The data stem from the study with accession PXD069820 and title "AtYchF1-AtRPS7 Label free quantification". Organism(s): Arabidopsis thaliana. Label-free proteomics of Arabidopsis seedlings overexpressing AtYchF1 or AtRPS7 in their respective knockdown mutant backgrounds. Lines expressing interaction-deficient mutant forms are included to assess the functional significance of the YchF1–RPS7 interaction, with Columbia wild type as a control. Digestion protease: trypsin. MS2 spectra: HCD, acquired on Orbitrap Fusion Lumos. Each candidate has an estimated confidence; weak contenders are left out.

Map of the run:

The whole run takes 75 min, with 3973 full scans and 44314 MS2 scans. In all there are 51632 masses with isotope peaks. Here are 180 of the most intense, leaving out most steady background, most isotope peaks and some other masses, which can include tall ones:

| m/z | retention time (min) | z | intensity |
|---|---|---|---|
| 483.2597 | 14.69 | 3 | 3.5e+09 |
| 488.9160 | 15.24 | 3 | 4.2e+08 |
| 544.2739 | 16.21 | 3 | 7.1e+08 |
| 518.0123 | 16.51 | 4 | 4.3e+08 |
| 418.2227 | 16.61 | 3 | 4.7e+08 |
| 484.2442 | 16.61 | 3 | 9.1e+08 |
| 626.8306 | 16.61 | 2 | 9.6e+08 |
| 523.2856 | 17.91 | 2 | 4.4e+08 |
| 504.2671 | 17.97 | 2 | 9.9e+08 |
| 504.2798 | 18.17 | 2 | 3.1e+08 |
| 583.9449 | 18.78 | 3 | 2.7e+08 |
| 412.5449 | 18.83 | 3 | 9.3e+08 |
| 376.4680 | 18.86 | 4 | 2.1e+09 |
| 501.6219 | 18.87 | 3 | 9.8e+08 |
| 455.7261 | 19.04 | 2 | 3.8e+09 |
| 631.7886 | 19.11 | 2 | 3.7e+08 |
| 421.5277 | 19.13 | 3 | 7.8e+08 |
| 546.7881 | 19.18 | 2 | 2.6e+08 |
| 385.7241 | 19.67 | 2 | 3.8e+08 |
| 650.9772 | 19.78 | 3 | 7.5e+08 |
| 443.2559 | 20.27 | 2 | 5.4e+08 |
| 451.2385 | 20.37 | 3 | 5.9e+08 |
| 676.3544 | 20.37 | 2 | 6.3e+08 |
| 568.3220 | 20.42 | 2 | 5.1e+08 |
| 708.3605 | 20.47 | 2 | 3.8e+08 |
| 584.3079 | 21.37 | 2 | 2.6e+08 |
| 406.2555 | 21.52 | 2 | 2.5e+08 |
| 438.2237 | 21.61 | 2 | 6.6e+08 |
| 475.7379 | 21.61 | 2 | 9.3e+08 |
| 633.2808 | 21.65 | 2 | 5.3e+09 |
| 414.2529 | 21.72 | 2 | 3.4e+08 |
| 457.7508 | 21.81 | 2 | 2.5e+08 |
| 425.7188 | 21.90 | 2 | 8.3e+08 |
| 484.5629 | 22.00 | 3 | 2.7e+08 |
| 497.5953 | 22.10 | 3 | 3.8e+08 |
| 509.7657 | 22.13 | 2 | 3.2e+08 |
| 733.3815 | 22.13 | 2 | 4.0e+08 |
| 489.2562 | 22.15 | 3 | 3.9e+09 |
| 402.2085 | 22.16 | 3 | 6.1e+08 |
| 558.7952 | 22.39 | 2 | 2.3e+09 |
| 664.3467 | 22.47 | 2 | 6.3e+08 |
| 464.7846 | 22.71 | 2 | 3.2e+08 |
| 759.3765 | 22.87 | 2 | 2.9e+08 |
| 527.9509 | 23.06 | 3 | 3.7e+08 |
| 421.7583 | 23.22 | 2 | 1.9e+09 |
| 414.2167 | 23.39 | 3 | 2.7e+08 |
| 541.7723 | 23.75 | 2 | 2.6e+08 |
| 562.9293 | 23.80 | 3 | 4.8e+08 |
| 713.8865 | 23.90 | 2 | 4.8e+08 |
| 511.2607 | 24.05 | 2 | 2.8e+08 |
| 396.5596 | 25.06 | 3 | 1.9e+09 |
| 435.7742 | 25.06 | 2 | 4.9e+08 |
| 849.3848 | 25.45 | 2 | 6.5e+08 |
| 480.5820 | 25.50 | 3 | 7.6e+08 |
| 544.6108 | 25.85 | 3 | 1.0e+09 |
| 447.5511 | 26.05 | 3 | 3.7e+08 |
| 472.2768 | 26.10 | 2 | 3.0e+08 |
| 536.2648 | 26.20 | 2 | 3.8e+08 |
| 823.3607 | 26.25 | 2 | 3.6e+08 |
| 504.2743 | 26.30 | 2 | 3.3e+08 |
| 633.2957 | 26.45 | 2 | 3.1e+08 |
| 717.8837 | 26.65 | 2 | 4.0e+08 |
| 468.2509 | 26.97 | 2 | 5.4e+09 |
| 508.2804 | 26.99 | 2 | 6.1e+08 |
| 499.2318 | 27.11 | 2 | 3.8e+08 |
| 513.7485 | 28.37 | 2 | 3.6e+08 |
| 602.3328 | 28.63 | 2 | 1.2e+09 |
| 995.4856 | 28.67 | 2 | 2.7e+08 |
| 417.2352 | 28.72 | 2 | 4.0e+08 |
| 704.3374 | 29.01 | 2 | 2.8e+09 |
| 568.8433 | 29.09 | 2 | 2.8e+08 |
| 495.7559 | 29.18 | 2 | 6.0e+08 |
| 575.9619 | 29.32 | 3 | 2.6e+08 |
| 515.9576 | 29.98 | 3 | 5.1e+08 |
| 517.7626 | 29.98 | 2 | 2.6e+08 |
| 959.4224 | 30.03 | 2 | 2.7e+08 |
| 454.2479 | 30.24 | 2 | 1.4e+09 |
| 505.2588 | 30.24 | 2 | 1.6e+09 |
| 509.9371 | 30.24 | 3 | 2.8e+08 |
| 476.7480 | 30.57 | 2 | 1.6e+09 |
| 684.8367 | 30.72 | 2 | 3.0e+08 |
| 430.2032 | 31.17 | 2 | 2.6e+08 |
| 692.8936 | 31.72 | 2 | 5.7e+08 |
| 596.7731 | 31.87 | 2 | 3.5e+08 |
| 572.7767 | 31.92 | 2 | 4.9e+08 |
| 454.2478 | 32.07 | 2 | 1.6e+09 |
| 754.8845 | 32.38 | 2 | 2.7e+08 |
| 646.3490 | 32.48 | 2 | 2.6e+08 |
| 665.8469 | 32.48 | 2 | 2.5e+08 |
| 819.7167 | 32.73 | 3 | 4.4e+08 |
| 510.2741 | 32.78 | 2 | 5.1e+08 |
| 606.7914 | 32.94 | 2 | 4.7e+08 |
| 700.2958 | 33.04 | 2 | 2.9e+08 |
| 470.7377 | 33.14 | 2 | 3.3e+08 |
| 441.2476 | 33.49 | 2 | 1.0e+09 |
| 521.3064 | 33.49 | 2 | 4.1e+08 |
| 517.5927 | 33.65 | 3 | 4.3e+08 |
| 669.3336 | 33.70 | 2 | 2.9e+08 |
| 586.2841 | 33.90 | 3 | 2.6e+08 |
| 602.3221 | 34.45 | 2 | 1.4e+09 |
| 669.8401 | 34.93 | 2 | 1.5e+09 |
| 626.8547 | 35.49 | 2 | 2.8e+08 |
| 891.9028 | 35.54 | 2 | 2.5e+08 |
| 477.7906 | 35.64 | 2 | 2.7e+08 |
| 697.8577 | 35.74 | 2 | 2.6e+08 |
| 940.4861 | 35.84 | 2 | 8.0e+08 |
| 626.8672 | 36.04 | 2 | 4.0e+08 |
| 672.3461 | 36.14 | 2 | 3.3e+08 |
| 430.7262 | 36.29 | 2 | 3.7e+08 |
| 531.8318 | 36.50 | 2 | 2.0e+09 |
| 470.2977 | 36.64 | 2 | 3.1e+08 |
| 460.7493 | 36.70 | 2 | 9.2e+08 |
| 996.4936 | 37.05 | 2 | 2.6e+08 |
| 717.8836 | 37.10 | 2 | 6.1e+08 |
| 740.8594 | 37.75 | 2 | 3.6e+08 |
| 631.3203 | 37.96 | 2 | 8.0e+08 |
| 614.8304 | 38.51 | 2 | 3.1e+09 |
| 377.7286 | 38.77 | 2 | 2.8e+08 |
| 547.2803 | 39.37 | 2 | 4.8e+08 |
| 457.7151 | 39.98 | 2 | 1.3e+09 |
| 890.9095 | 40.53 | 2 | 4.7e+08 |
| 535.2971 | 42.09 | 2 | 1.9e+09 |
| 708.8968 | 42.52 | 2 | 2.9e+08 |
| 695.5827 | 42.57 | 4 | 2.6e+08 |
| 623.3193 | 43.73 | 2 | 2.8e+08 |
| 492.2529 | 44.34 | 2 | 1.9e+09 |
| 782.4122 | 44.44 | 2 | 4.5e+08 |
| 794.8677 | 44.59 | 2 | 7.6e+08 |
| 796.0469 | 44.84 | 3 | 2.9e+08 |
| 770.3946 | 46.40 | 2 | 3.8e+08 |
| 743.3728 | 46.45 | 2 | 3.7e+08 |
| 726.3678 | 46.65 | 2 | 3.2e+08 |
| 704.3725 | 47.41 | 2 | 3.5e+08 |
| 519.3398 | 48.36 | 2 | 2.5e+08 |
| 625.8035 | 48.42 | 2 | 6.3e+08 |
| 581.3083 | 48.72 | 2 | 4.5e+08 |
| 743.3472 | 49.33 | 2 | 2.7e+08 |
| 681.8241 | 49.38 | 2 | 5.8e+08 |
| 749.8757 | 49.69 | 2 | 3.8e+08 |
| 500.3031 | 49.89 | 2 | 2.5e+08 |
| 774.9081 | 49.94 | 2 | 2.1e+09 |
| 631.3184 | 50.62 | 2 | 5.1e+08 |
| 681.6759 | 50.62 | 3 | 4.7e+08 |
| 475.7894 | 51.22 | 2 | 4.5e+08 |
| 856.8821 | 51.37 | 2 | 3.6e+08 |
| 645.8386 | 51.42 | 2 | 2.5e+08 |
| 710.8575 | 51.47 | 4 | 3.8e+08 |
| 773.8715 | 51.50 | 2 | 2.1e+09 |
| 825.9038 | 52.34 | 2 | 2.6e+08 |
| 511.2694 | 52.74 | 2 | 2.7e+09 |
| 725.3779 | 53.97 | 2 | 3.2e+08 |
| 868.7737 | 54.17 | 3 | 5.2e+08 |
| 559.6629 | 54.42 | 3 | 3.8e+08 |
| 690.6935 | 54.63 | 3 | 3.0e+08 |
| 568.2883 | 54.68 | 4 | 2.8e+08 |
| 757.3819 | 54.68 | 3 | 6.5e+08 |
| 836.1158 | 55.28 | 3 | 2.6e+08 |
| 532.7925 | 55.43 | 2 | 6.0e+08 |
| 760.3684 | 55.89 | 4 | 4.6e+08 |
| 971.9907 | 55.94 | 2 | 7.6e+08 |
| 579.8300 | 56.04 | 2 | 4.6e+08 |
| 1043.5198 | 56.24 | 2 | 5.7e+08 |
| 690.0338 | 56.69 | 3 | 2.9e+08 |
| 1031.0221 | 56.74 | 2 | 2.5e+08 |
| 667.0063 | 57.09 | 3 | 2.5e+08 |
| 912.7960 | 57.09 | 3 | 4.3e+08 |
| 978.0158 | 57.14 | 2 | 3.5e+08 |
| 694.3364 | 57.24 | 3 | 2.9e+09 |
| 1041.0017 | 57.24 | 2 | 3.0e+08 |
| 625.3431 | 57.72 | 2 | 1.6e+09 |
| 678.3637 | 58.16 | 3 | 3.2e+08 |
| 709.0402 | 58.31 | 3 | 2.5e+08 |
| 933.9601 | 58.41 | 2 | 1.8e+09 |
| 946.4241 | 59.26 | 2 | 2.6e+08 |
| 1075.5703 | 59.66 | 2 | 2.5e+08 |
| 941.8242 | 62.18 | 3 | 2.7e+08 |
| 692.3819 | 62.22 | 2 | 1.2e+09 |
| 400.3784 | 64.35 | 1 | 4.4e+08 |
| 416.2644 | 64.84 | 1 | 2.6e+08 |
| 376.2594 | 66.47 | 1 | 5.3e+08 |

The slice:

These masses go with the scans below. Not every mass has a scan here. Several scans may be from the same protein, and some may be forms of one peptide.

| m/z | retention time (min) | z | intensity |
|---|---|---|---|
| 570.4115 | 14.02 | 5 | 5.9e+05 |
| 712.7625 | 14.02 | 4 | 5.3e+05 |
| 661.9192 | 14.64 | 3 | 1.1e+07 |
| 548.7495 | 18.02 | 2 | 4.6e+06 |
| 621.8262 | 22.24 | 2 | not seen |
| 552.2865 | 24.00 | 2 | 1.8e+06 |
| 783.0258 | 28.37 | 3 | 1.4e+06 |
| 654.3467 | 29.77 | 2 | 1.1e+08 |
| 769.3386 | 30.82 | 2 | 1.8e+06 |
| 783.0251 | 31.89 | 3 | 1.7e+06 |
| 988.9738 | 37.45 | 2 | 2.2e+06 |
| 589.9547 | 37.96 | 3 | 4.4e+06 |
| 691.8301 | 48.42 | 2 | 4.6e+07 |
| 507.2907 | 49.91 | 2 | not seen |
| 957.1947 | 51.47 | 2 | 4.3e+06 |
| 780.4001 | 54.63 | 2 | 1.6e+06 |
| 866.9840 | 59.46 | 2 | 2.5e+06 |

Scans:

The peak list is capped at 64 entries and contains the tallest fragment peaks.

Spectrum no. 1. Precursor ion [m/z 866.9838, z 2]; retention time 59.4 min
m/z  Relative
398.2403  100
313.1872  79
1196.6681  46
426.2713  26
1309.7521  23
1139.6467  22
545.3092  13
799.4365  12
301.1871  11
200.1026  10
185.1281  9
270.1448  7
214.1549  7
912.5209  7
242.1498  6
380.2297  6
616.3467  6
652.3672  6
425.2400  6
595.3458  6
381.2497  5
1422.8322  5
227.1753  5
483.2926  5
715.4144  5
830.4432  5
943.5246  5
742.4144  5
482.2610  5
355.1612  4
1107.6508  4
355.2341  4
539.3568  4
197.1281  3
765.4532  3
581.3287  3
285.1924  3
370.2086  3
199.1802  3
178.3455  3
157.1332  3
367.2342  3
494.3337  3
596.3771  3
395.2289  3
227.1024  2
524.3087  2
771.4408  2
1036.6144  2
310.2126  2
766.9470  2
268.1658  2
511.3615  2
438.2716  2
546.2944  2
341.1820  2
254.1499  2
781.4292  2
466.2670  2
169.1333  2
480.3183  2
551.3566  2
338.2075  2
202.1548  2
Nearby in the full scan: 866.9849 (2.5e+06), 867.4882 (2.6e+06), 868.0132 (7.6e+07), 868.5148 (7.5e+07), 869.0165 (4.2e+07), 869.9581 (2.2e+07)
Ions assigned: none
Putative peptide: no peptide assigned

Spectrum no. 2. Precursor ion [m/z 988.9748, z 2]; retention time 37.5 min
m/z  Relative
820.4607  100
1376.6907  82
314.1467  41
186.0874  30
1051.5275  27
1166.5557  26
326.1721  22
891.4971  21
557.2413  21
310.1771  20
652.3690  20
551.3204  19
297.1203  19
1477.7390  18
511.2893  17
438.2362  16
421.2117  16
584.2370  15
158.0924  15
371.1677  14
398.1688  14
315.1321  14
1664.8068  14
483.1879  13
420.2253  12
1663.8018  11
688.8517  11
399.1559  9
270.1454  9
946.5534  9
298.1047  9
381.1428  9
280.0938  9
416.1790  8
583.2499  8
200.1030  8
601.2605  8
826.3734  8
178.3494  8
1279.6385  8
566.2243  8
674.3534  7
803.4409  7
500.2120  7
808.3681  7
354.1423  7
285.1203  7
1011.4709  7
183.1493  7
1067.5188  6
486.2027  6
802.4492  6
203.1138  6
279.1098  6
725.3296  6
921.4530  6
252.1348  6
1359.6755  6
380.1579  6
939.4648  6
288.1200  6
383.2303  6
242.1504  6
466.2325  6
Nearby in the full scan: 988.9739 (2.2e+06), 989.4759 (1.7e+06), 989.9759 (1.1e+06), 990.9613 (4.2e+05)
Ions assigned: y2 = 310.1771, y3 = 438.2362, y4 = 551.3204, y5 = 652.3690, y7 = 820.4607, y8 = 891.4971, y9 = 1051.5275, y10 = 1166.5557, y11 = 1279.6385, y12 = 1376.6907, y12^2 = 688.8517, y13 = 1477.7390, y15 = 1663.8018, b2 = 186.0874, b3 = 314.1467, b4 = 371.1677, b5 = 500.2120, b6 = 601.2605, y3-H2O = 420.2253, y3-NH3 = 421.2117, y7-H2O = 802.4492, y12-NH3 = 1359.6755, b3-NH3 = 297.1203, b4-NH3 = 354.1423, b5-NH3 = 483.1879, b6-H2O = 583.2499, b6-NH3 = 584.2370, a2 = 158.0924, internal AQ = 200.1030, internal LQ = 242.1504, internal PAT-H2O = 252.1348, internal PAT = 270.1454, internal GET = 288.1200, internal QGE = 315.1321, internal PLD = 326.1721, internal PATL = 383.2303, internal QGET = 416.1790, internal PLDC[Carbamidomethyl] = 486.2027, internal PATLQ = 511.2893, internal PLDC[Carbamidomethyl]A = 557.2413, internal PATLQY = 674.3534, y15 M+1 = 1664.8068
Putative peptide: NAQGETPLDC[Carbamidomethyl]APATLQYK (very high)
Protein: Ankyrin repeat family protein (At2g26210, Q8VZ34)

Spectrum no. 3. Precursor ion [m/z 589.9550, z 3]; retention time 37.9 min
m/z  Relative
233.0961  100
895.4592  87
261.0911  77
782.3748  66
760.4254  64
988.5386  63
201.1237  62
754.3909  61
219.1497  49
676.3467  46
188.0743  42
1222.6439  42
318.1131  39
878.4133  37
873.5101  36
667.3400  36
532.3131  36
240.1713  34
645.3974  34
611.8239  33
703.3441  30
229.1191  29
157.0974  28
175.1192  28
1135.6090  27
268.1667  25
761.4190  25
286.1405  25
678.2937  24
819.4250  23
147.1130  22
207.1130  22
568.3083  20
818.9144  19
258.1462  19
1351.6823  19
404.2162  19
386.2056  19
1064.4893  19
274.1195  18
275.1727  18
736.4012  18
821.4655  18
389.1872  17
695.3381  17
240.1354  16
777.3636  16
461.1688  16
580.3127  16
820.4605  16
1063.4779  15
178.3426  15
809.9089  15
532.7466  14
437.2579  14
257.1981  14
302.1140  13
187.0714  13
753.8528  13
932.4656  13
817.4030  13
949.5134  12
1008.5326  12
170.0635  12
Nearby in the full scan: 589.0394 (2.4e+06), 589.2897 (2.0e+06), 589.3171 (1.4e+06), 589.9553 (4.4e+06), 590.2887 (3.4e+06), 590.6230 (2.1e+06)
Ions assigned: y1 = 147.1130, y2 = 275.1727, y3 = 404.2162, y4 = 532.3131, y5 = 645.3974, y6 = 760.4254, y7 = 873.5101, y7^2 = 437.2579, y8 = 988.5386, y9 = 1135.6090, y9^2 = 568.3083, y10 = 1222.6439, y10^2 = 611.8239, y11 = 1351.6823, y11^2 = 676.3467, y13^2 = 754.3909, y14^2 = 818.9144, b2 = 261.0911, b3 = 318.1131, y2-NH3 = 258.1462, y3-H2O = 386.2056, y11-H2O^2 = 667.3400, y14-H2O^2 = 809.9089, a2 = 233.0961, internal GV = 157.0974, internal EG = 187.0714, internal VE-CO = 201.1237, internal VE = 229.1191, internal EGV = 286.1405
Putative peptide: MEGVESFDIDIKEQK (very high)
Protein: Copper transport protein CCH (CCH, O82089)

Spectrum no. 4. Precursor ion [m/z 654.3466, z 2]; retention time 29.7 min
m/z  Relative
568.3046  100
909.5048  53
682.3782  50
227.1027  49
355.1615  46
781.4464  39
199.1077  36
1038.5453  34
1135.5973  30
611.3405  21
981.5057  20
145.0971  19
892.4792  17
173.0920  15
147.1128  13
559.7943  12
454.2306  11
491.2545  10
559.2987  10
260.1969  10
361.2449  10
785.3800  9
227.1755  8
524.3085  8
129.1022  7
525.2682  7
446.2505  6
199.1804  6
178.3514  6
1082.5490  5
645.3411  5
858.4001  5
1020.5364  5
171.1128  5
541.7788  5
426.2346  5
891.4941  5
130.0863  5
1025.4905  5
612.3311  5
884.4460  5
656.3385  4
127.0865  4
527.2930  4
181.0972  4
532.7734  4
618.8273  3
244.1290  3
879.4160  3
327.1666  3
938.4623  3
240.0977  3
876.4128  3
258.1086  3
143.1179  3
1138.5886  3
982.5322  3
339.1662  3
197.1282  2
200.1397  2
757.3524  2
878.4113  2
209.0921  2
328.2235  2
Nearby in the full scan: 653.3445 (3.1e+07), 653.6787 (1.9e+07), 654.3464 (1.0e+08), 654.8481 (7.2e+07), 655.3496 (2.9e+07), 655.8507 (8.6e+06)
Ions assigned: y1 = 147.1128, y2 = 260.1969, y3 = 361.2449, y4 = 524.3085, y5 = 611.3405, y6 = 682.3782, y7 = 781.4464, y8 = 909.5048, y9 = 1038.5453, y10 = 1135.5973, y10^2 = 568.3046, y11^2 = 618.8273, b2 = 173.0920, y1-H2O = 129.1022, y1-NH3 = 130.0863, y8-H2O = 891.4941, y8-NH3 = 892.4792, y8-H2O^2 = 446.2505, y9-H2O = 1020.5364, y10-H2O^2 = 559.2987, y10-NH3^2 = 559.7943, a2 = 145.0971, parent-H2O^2 = 645.3411, internal VA-CO = 143.1179, internal VA = 171.1128, internal TP-H2O = 181.0972, internal TP = 199.1077, internal PE-H2O = 209.0921, internal PE = 227.1027, internal EQ-H2O = 240.0977, internal EQ = 258.1086, internal PEQ = 355.1615, internal PEQV = 454.2306, internal PEQVA = 525.2682
Putative peptide: ATPEQVASYTLK (very high)
Protein: Fructose-bisphosphate aldolase 1, chloroplastic (FBA1, Q9SJU4)
Likely co-fragmented peptide: LLTPVEEGPTPR, 2+, precursor 654.86. Ions: b2 = 227.1755, b3 = 328.2235, y5 = 527.2930, y6 = 656.3385, y7 = 785.3800, y8 = 884.4460, y9 = 981.5057, y10 = 1082.5490

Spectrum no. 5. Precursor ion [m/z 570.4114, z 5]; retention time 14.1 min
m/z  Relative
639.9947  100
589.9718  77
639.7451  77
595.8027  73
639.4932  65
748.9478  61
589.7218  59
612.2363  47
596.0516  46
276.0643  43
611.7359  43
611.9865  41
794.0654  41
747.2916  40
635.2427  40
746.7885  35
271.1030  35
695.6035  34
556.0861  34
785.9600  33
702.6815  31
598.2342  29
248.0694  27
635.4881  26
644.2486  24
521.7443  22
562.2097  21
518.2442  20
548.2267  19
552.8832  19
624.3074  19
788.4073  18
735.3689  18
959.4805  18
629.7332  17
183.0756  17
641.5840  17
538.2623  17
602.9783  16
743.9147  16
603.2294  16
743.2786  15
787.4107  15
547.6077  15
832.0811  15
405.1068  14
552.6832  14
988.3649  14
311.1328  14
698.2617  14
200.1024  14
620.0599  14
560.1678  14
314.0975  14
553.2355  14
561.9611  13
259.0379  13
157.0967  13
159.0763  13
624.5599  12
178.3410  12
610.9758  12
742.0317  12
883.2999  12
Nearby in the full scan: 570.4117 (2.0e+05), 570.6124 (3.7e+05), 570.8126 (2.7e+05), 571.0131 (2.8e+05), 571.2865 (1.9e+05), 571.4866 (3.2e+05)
Ions assigned: y2 = 271.1030, y7 = 883.2999, y10^2 = 629.7332, y11^2 = 698.2617, y12^2 = 746.7885, y14^3 = 598.2342, y16^3 = 695.6035, y17^3 = 748.9478, b2 = 276.0643, b3 = 405.1068, a2 = 248.0694, y12^2 M+1 = 747.2916
Putative peptide: DC[Carbamidomethyl]EAQC[Carbamidomethyl]YEHYPHSC[Carbamidomethyl]KGEC[Carbamidomethyl]EHHD (high)
Protein: Defensin-like protein 205 (At3g05730, Q9M9M3)

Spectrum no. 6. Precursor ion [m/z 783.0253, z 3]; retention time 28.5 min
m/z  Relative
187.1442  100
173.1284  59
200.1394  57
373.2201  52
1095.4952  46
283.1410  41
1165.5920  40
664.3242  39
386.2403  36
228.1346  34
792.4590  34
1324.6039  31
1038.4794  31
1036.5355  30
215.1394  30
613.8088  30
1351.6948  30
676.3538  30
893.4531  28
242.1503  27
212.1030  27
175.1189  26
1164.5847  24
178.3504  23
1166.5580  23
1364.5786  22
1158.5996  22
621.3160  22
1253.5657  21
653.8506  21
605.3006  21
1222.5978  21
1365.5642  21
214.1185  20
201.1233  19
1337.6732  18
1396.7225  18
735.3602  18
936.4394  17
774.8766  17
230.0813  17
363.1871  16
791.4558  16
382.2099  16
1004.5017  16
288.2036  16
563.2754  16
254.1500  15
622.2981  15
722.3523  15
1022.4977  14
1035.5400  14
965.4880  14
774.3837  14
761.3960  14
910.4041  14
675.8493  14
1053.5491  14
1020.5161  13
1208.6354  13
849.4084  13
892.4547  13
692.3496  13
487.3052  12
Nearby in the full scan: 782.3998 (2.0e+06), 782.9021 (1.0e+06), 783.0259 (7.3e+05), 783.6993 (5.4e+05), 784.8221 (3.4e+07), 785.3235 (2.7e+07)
Ions assigned: y1 = 175.1189, y4 = 563.2754, y5 = 664.3242, y6 = 735.3602, y7 = 849.4084, y8 = 936.4394, b2 = 215.1394, b10 = 965.4880, b11 = 1036.5355, y12-H2O = 1364.5786, y12-NH3 = 1365.5642, a2 = 187.1442
Putative peptide: TIASPGHGIMAMDESNATC[Carbamidomethyl]GK[Carbamyl]R (low)
Protein: Fructose-bisphosphate aldolase 1, chloroplastic (FBA1, Q9SJU4), if the peptide is right

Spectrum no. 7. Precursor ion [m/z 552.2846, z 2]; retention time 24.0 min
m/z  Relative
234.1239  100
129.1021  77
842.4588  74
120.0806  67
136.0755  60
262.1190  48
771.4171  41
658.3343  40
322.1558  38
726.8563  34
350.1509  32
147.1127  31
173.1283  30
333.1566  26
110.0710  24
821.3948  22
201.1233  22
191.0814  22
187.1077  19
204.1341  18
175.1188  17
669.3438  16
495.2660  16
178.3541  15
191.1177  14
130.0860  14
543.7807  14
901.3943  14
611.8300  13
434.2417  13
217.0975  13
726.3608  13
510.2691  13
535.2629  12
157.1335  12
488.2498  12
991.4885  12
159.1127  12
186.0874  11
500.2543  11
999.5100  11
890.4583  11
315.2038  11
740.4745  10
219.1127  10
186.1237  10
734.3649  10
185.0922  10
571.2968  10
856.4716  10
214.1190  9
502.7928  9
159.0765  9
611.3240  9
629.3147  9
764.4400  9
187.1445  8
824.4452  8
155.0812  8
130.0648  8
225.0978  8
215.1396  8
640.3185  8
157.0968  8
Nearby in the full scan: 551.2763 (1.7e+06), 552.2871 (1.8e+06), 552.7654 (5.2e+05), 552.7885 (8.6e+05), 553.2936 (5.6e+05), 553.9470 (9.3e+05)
Ions assigned: y1 = 147.1127, y3 = 434.2417, y4 = 571.2968, y5 = 658.3343, y6 = 771.4171, y7 = 842.4588, y8^2 = 495.2660, b2 = 262.1190, b3 = 333.1566, y1-H2O = 129.1021, y1-NH3 = 130.0860, y5-H2O = 640.3185, y7-H2O = 824.4452, a2 = 234.1239, internal LS-CO = 173.1283, internal FA-CO = 191.1177, internal LS = 201.1233, internal FA = 219.1127, internal SH = 225.0978, imm(H) = 110.0710, imm(F) = 120.0806
Putative peptide: NFALSHTWK (very high)
Protein: Histone deacetylase HDT3 (HDT3, Q9LZR5)

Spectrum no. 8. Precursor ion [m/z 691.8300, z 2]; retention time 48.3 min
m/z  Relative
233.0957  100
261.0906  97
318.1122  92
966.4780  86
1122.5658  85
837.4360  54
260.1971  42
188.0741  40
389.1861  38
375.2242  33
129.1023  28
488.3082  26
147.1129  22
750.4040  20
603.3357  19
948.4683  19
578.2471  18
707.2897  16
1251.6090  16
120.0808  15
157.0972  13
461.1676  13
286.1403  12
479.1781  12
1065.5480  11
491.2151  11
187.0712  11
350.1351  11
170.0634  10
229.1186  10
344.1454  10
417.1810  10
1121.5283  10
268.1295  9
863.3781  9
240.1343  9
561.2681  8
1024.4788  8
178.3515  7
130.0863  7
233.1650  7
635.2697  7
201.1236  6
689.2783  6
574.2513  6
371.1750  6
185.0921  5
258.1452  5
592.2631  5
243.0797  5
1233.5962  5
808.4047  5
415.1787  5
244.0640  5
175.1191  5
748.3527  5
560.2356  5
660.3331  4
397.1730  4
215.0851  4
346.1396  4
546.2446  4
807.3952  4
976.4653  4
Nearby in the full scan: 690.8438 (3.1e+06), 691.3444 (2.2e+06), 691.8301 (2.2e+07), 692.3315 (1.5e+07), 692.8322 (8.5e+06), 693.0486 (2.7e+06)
Compared with scan 3, this peptide measures about 385.20 Da lighter. Recurring here: scan 3's b2, b3 and y1. Moved by the same mass: that scan's y5 to 260.1971 (y2 here), y6 to 375.2242 (y3 here), y7 to 488.3082 (y4 here), y8 to 603.3357 (y5 here), y9 to 750.4040 (y6 here).
Ions assigned: y1 = 147.1129, y2 = 260.1971, y3 = 375.2242, y4 = 488.3082, y5 = 603.3357, y6 = 750.4040, y7 = 837.4360, y8 = 966.4780, y9 = 1065.5480, y10 = 1122.5658, y11 = 1251.6090, b2 = 261.0906, b3 = 318.1122, b4 = 417.1810, y1-H2O = 129.1023, y1-NH3 = 130.0863, y8-H2O = 948.4683, y11-H2O = 1233.5962, b2-H2O = 243.0797, a2 = 233.0957, a4 = 389.1861, internal GV = 157.0972, internal EG = 187.0712, internal VE-CO = 201.1236, internal VE = 229.1186, internal EGV-H2O = 268.1295, internal EGV = 286.1403, internal DID = 344.1454, internal SFD = 350.1351, internal ESFD = 479.1781, internal FDID = 491.2151, imm(F) = 120.0808
Putative peptide: MEGVESFDIDIK (very high)
Protein: Copper transport protein CCH (CCH, O82089)

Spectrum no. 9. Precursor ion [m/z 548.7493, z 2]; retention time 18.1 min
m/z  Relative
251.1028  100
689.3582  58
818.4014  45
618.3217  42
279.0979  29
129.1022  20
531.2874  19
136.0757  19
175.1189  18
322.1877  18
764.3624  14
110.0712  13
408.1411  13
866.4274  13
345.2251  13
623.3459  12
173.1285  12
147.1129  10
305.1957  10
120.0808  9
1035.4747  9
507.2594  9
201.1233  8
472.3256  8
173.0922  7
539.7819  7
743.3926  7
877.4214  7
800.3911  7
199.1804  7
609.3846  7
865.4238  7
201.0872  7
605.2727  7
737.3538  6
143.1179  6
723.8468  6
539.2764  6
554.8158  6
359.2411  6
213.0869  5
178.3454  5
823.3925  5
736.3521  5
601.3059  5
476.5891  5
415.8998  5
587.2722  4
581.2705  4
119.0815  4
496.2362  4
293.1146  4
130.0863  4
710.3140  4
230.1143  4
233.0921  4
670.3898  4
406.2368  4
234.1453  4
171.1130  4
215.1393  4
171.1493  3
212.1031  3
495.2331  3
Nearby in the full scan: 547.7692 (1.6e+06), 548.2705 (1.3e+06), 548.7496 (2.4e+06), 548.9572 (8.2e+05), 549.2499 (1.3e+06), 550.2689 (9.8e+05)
Ions assigned: y1 = 175.1189, y3 = 345.2251, y5 = 531.2874, y6 = 618.3217, y7 = 689.3582, y8 = 818.4014, b2 = 279.0979, b3 = 408.1411, y8-H2O = 800.3911, a2 = 251.1028, internal GL-CO = 143.1179, internal GL = 171.1130, internal EA-CO = 173.0922, internal EA = 201.0872, internal YE = 293.1146, imm(Y) = 136.0757
Putative peptide: DYEASGEGLR (very high)
Protein: Ankyrin repeat family protein (At2g26210, Q8VZ34)

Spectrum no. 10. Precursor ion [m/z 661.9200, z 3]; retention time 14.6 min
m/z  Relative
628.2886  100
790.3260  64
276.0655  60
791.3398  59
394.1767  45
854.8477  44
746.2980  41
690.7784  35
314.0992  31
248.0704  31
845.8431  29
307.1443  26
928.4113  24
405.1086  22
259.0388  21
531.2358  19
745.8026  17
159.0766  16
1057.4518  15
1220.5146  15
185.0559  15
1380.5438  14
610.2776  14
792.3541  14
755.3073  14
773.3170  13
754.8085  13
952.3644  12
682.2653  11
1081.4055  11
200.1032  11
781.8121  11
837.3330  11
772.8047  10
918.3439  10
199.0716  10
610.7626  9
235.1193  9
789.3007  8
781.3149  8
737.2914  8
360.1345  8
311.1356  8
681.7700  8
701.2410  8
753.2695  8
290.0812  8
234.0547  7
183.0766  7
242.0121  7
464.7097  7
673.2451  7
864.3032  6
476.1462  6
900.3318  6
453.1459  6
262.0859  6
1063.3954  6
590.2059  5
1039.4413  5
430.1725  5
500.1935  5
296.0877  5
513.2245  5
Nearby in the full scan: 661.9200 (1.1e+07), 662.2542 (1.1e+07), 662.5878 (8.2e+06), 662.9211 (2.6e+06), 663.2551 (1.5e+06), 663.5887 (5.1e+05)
Ions assigned: y2 = 307.1443, y3 = 394.1767, y4 = 531.2358, y5 = 628.2886, y7 = 928.4113, y7^2 = 464.7097, y8 = 1057.4518, y9 = 1220.5146, y9^2 = 610.7626, y10 = 1380.5438, y10^2 = 690.7784, y11^2 = 754.8085, y12^2 = 790.3260, y13^2 = 854.8477, b2 = 276.0655, b3 = 405.1086, b4 = 476.1462, y4-H2O = 513.2245, y5-H2O = 610.2776, y8-H2O = 1039.4413, y10-H2O^2 = 681.7700, y10-NH3^2 = 682.2653, y11-H2O^2 = 745.8026, y11-NH3^2 = 746.2980, y12-H2O^2 = 781.3149, y12-NH3^2 = 781.8121, y13-H2O^2 = 845.8431, a2 = 248.0704, internal AQ = 200.1032, internal PH = 235.1193, internal C[Carbamidomethyl]E-CO = 262.0859, internal C[Carbamidomethyl]E = 290.0812, internal AQC[Carbamidomethyl] = 360.1345, internal YEH = 430.1725, internal C[Carbamidomethyl]YE = 453.1459, internal C[Carbamidomethyl]YEH = 590.2059, y11^2 M+1 = 755.3073
Putative peptide: DC[Carbamidomethyl]EAQC[Carbamidomethyl]YEHYPHSC[Carbamidomethyl]K (very high)
Protein: Defensin-like protein 205 (At3g05730, Q9M9M3)

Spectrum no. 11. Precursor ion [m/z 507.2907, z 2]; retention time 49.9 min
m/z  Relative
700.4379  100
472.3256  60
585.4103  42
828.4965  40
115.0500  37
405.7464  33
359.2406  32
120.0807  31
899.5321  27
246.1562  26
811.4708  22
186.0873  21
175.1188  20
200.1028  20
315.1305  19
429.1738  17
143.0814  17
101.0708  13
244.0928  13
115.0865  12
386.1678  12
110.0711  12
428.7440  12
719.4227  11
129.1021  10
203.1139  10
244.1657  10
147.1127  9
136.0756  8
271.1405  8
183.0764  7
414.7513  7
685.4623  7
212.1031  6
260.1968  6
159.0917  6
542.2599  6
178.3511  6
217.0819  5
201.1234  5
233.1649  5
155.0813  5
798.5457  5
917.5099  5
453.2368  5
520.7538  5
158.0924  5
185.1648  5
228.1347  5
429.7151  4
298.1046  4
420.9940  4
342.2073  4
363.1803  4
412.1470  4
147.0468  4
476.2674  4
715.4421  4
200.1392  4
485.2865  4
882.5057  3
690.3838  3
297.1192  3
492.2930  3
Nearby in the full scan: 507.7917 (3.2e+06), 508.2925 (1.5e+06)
Ions assigned: y1 = 175.1188, y2 = 246.1562, y3 = 359.2406, y4 = 472.3256, y5 = 585.4103, y6 = 700.4379, y7 = 828.4965, y7^2 = 414.7513, y8 = 899.5321, b1 = 115.0500, b2 = 186.0873, b4 = 429.1738, b5 = 542.2599, y7-NH3 = 811.4708, y7-H2O^2 = 405.7464, y8-NH3 = 882.5057, b3-NH3 = 297.1192, b4-NH3 = 412.1470, a2 = 158.0924, internal AQ = 200.1028, internal QD = 244.0928, internal AQD = 315.1305, imm(Q) = 101.0708
Putative peptide: [Carbamyl]-AAQDILLAR (high)
Protein: Fructose-bisphosphate aldolase 1, chloroplastic (FBA1, Q9SJU4)

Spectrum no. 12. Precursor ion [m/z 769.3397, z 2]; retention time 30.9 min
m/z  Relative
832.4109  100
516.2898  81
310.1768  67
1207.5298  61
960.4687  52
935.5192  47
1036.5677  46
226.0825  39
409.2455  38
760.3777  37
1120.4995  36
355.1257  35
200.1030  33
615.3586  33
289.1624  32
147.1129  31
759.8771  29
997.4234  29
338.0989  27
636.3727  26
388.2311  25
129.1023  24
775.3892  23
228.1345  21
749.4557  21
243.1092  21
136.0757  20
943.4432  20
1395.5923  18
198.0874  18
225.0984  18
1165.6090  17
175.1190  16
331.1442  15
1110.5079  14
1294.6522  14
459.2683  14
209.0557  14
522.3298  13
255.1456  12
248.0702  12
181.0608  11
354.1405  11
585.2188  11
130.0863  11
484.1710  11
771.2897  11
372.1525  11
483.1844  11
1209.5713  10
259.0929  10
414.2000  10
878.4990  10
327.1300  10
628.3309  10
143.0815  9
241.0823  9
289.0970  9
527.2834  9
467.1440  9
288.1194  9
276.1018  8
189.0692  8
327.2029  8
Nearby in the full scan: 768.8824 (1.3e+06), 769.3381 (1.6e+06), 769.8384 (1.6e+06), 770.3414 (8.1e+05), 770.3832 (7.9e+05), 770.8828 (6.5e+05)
Ions assigned: y1 = 175.1190, y2 = 289.1624, y3 = 388.2311, y4 = 459.2683, y5 = 516.2898, y6 = 615.3586, y7 = 775.3892, y8 = 832.4109, y9 = 960.4687, y10 = 1120.4995, y11 = 1207.5298, y13 = 1395.5923, b1 = 143.0815, b2 = 200.1030, b3 = 331.1442, y9-NH3 = 943.4432, internal VGA = 228.1345, internal GMS = 276.1018, internal VGAV = 327.2029
Putative peptide: [Carbamyl]-VGMSC[Carbamidomethyl]QGC[Carbamidomethyl]VGAVNR (high)
Protein: Copper transport protein CCH (CCH, O82089)

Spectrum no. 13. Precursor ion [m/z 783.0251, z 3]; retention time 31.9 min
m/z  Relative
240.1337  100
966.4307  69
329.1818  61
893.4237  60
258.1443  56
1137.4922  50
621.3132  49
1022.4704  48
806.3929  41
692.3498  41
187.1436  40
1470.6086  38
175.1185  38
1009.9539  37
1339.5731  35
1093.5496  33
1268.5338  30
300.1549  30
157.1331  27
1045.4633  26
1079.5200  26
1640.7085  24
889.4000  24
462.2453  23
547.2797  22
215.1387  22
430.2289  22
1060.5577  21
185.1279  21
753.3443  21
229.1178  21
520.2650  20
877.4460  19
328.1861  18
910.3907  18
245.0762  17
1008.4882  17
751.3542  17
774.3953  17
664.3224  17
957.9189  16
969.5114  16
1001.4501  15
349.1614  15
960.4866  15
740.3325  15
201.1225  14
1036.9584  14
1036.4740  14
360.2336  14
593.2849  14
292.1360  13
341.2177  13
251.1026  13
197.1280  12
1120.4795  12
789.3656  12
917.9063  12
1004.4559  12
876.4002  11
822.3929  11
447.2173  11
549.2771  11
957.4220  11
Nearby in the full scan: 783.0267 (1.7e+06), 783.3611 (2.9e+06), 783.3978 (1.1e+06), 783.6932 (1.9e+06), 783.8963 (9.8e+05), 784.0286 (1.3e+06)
Ions assigned: y1 = 175.1185, y3 = 360.2336, y4 = 520.2650, y5 = 621.3132, y6 = 692.3498, y7 = 806.3929, y8 = 893.4237, y8^2 = 447.2173, y9 = 1022.4704, y10 = 1137.4922, y11 = 1268.5338, y12 = 1339.5731, y13 = 1470.6086, y15 = 1640.7085, y16^2 = 889.4000, y17^2 = 917.9063, y18^2 = 966.4307, y19^2 = 1009.9539, y20^2 = 1045.4633, b2 = 258.1443, b3 = 329.1818, b9 = 877.4460, b10 = 1008.4882, b11 = 1079.5200, y7-NH3 = 789.3656, y8-NH3 = 876.4002, y9-H2O = 1004.4559, y10-NH3 = 1120.4795, y18-H2O^2 = 957.4220, y18-NH3^2 = 957.9189, y20-NH3^2 = 1036.9584, b2-H2O = 240.1337, b9-H2O^2 = 430.2289, internal IA-CO = 157.1331, internal IA = 185.1279, internal DE = 245.0762, internal PGHG = 349.1614, internal PGHGI = 462.2453, internal PGHGIM = 593.2849
Putative peptide: [Carbamyl]-TIASPGHGIMAMDESNATC[Carbamidomethyl]GKR (high)
Protein: Fructose-bisphosphate aldolase 1, chloroplastic (FBA1, Q9SJU4)

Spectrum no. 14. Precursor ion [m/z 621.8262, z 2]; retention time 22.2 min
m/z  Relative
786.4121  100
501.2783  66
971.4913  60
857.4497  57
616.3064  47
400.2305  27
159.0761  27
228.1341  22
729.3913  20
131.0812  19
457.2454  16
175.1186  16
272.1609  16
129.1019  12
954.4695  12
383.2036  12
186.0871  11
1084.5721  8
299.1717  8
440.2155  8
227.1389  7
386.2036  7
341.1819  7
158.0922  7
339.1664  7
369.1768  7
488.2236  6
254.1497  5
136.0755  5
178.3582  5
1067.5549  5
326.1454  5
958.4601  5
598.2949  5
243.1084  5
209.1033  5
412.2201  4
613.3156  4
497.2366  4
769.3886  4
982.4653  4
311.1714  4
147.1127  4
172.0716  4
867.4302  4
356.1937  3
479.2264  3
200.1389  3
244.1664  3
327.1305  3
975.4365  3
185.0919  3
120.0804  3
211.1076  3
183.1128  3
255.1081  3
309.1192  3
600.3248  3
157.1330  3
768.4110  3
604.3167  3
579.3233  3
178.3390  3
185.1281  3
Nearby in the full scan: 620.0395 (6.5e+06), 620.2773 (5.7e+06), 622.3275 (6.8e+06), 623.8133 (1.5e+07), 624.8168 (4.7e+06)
Ions assigned: y1 = 175.1186, y3 = 400.2305, y4 = 501.2783, y5 = 616.3064, y6 = 729.3913, y7 = 786.4121, y8 = 857.4497, y9 = 971.4913, y10 = 1084.5721, b2 = 159.0761, b3 = 272.1609, b4 = 386.2036, b5 = 457.2454, y1-NH3 = 158.0922, y3-NH3 = 383.2036, y5-H2O = 598.2949, y6-H2O^2 = 356.1937, y7-NH3 = 769.3886, y9-NH3 = 954.4695, y10-NH3 = 1067.5549, b3-H2O = 254.1497, b4-NH3 = 369.1768, b5-NH3 = 440.2155, b6-NH3 = 497.2366, a2 = 131.0812, a3 = 244.1664, parent-NH3^2 = 613.3156, internal AL-CO = 157.1330, internal AL = 185.1281, internal NA = 186.0871, internal LN-CO = 200.1389, internal LN = 228.1341, internal NAG = 243.1084, internal ALN = 299.1717
Putative peptide: SALNAGLDTPQR (very high)
Protein: Ankyrin repeat family protein (At2g26210, Q8VZ34)

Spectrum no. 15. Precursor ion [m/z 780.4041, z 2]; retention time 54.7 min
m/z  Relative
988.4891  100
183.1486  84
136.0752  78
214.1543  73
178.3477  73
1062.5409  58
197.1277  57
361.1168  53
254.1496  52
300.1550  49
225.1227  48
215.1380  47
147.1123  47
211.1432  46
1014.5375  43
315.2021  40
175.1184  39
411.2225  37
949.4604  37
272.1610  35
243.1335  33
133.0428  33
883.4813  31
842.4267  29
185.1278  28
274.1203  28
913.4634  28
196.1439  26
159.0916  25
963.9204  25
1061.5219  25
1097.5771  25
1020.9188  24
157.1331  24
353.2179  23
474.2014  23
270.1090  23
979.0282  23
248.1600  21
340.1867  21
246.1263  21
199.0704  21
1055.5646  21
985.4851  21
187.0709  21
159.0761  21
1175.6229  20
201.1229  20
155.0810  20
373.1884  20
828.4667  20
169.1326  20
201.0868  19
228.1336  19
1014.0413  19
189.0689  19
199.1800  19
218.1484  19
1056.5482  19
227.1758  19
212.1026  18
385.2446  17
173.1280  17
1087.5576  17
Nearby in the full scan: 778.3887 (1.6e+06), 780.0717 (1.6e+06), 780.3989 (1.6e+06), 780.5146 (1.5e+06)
Ions assigned: none
Putative peptide: no confident match

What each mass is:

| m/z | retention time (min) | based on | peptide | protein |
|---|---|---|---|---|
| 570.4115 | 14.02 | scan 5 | DC[Carbamidomethyl]EAQC[Carbamidomethyl]YEHYPHSC[Carbamidomethyl]KGEC[Carbamidomethyl]EHHD | At3g05730 |
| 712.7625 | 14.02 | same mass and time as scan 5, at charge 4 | DC[Carbamidomethyl]EAQC[Carbamidomethyl]YEHYPHSC[Carbamidomethyl]KGEC[Carbamidomethyl]EHHD | At3g05730 |
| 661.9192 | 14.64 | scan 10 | DC[Carbamidomethyl]EAQC[Carbamidomethyl]YEHYPHSC[Carbamidomethyl]K | At3g05730 |
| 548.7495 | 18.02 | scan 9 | DYEASGEGLR | Ankyrin repeat family protein (Q8VZ34) |
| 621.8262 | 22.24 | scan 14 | SALNAGLDTPQR | Ankyrin repeat family protein (Q8VZ34) |
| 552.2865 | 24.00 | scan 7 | NFALSHTWK | HDT3 |
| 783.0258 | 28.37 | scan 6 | TIASPGHGIMAMDESNATC[Carbamidomethyl]GK[Carbamyl]R (only a guess) | FBA1, if the peptide is right |
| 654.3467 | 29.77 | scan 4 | ATPEQVASYTLK | FBA1 |
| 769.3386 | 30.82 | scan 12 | [Carbamyl]-VGMSC[Carbamidomethyl]QGC[Carbamidomethyl]VGAVNR | CCH |
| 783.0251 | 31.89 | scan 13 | [Carbamyl]-TIASPGHGIMAMDESNATC[Carbamidomethyl]GKR | FBA1 |
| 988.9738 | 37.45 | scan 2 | NAQGETPLDC[Carbamidomethyl]APATLQYK | Ankyrin repeat family protein (Q8VZ34) |
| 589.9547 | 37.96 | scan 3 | MEGVESFDIDIKEQK | CCH |
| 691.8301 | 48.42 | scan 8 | MEGVESFDIDIK | CCH |
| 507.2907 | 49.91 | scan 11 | [Carbamyl]-AAQDILLAR | FBA1 |
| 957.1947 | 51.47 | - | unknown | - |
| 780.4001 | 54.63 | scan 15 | unknown | - |
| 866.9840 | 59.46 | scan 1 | unknown | - |

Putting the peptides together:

- Scans 2, 9 and 14: 3 peptides of Ankyrin repeat family protein (At2g26210, Q8VZ34). These scans cover residues 86-107 and 165-182 of its 190 residues.
- Scans 3, 8 and 12: 3 peptides of Copper transport protein CCH (CCH, O82089). These scans cover residues 9-22 and 27-41 of its 121 residues.
- Scans 4, 11 and 13: 3 peptides of Fructose-bisphosphate aldolase 1, chloroplastic (FBA1, Q9SJU4). These scans cover residues 62-83, 282-293 and 359-367 of its 399 residues. Scan 6 may belong here too.
- Scans 5 and 10: 2 peptides of Defensin-like protein 205 (At3g05730, Q9M9M3). These scans cover residues 48-69 of its 86 residues.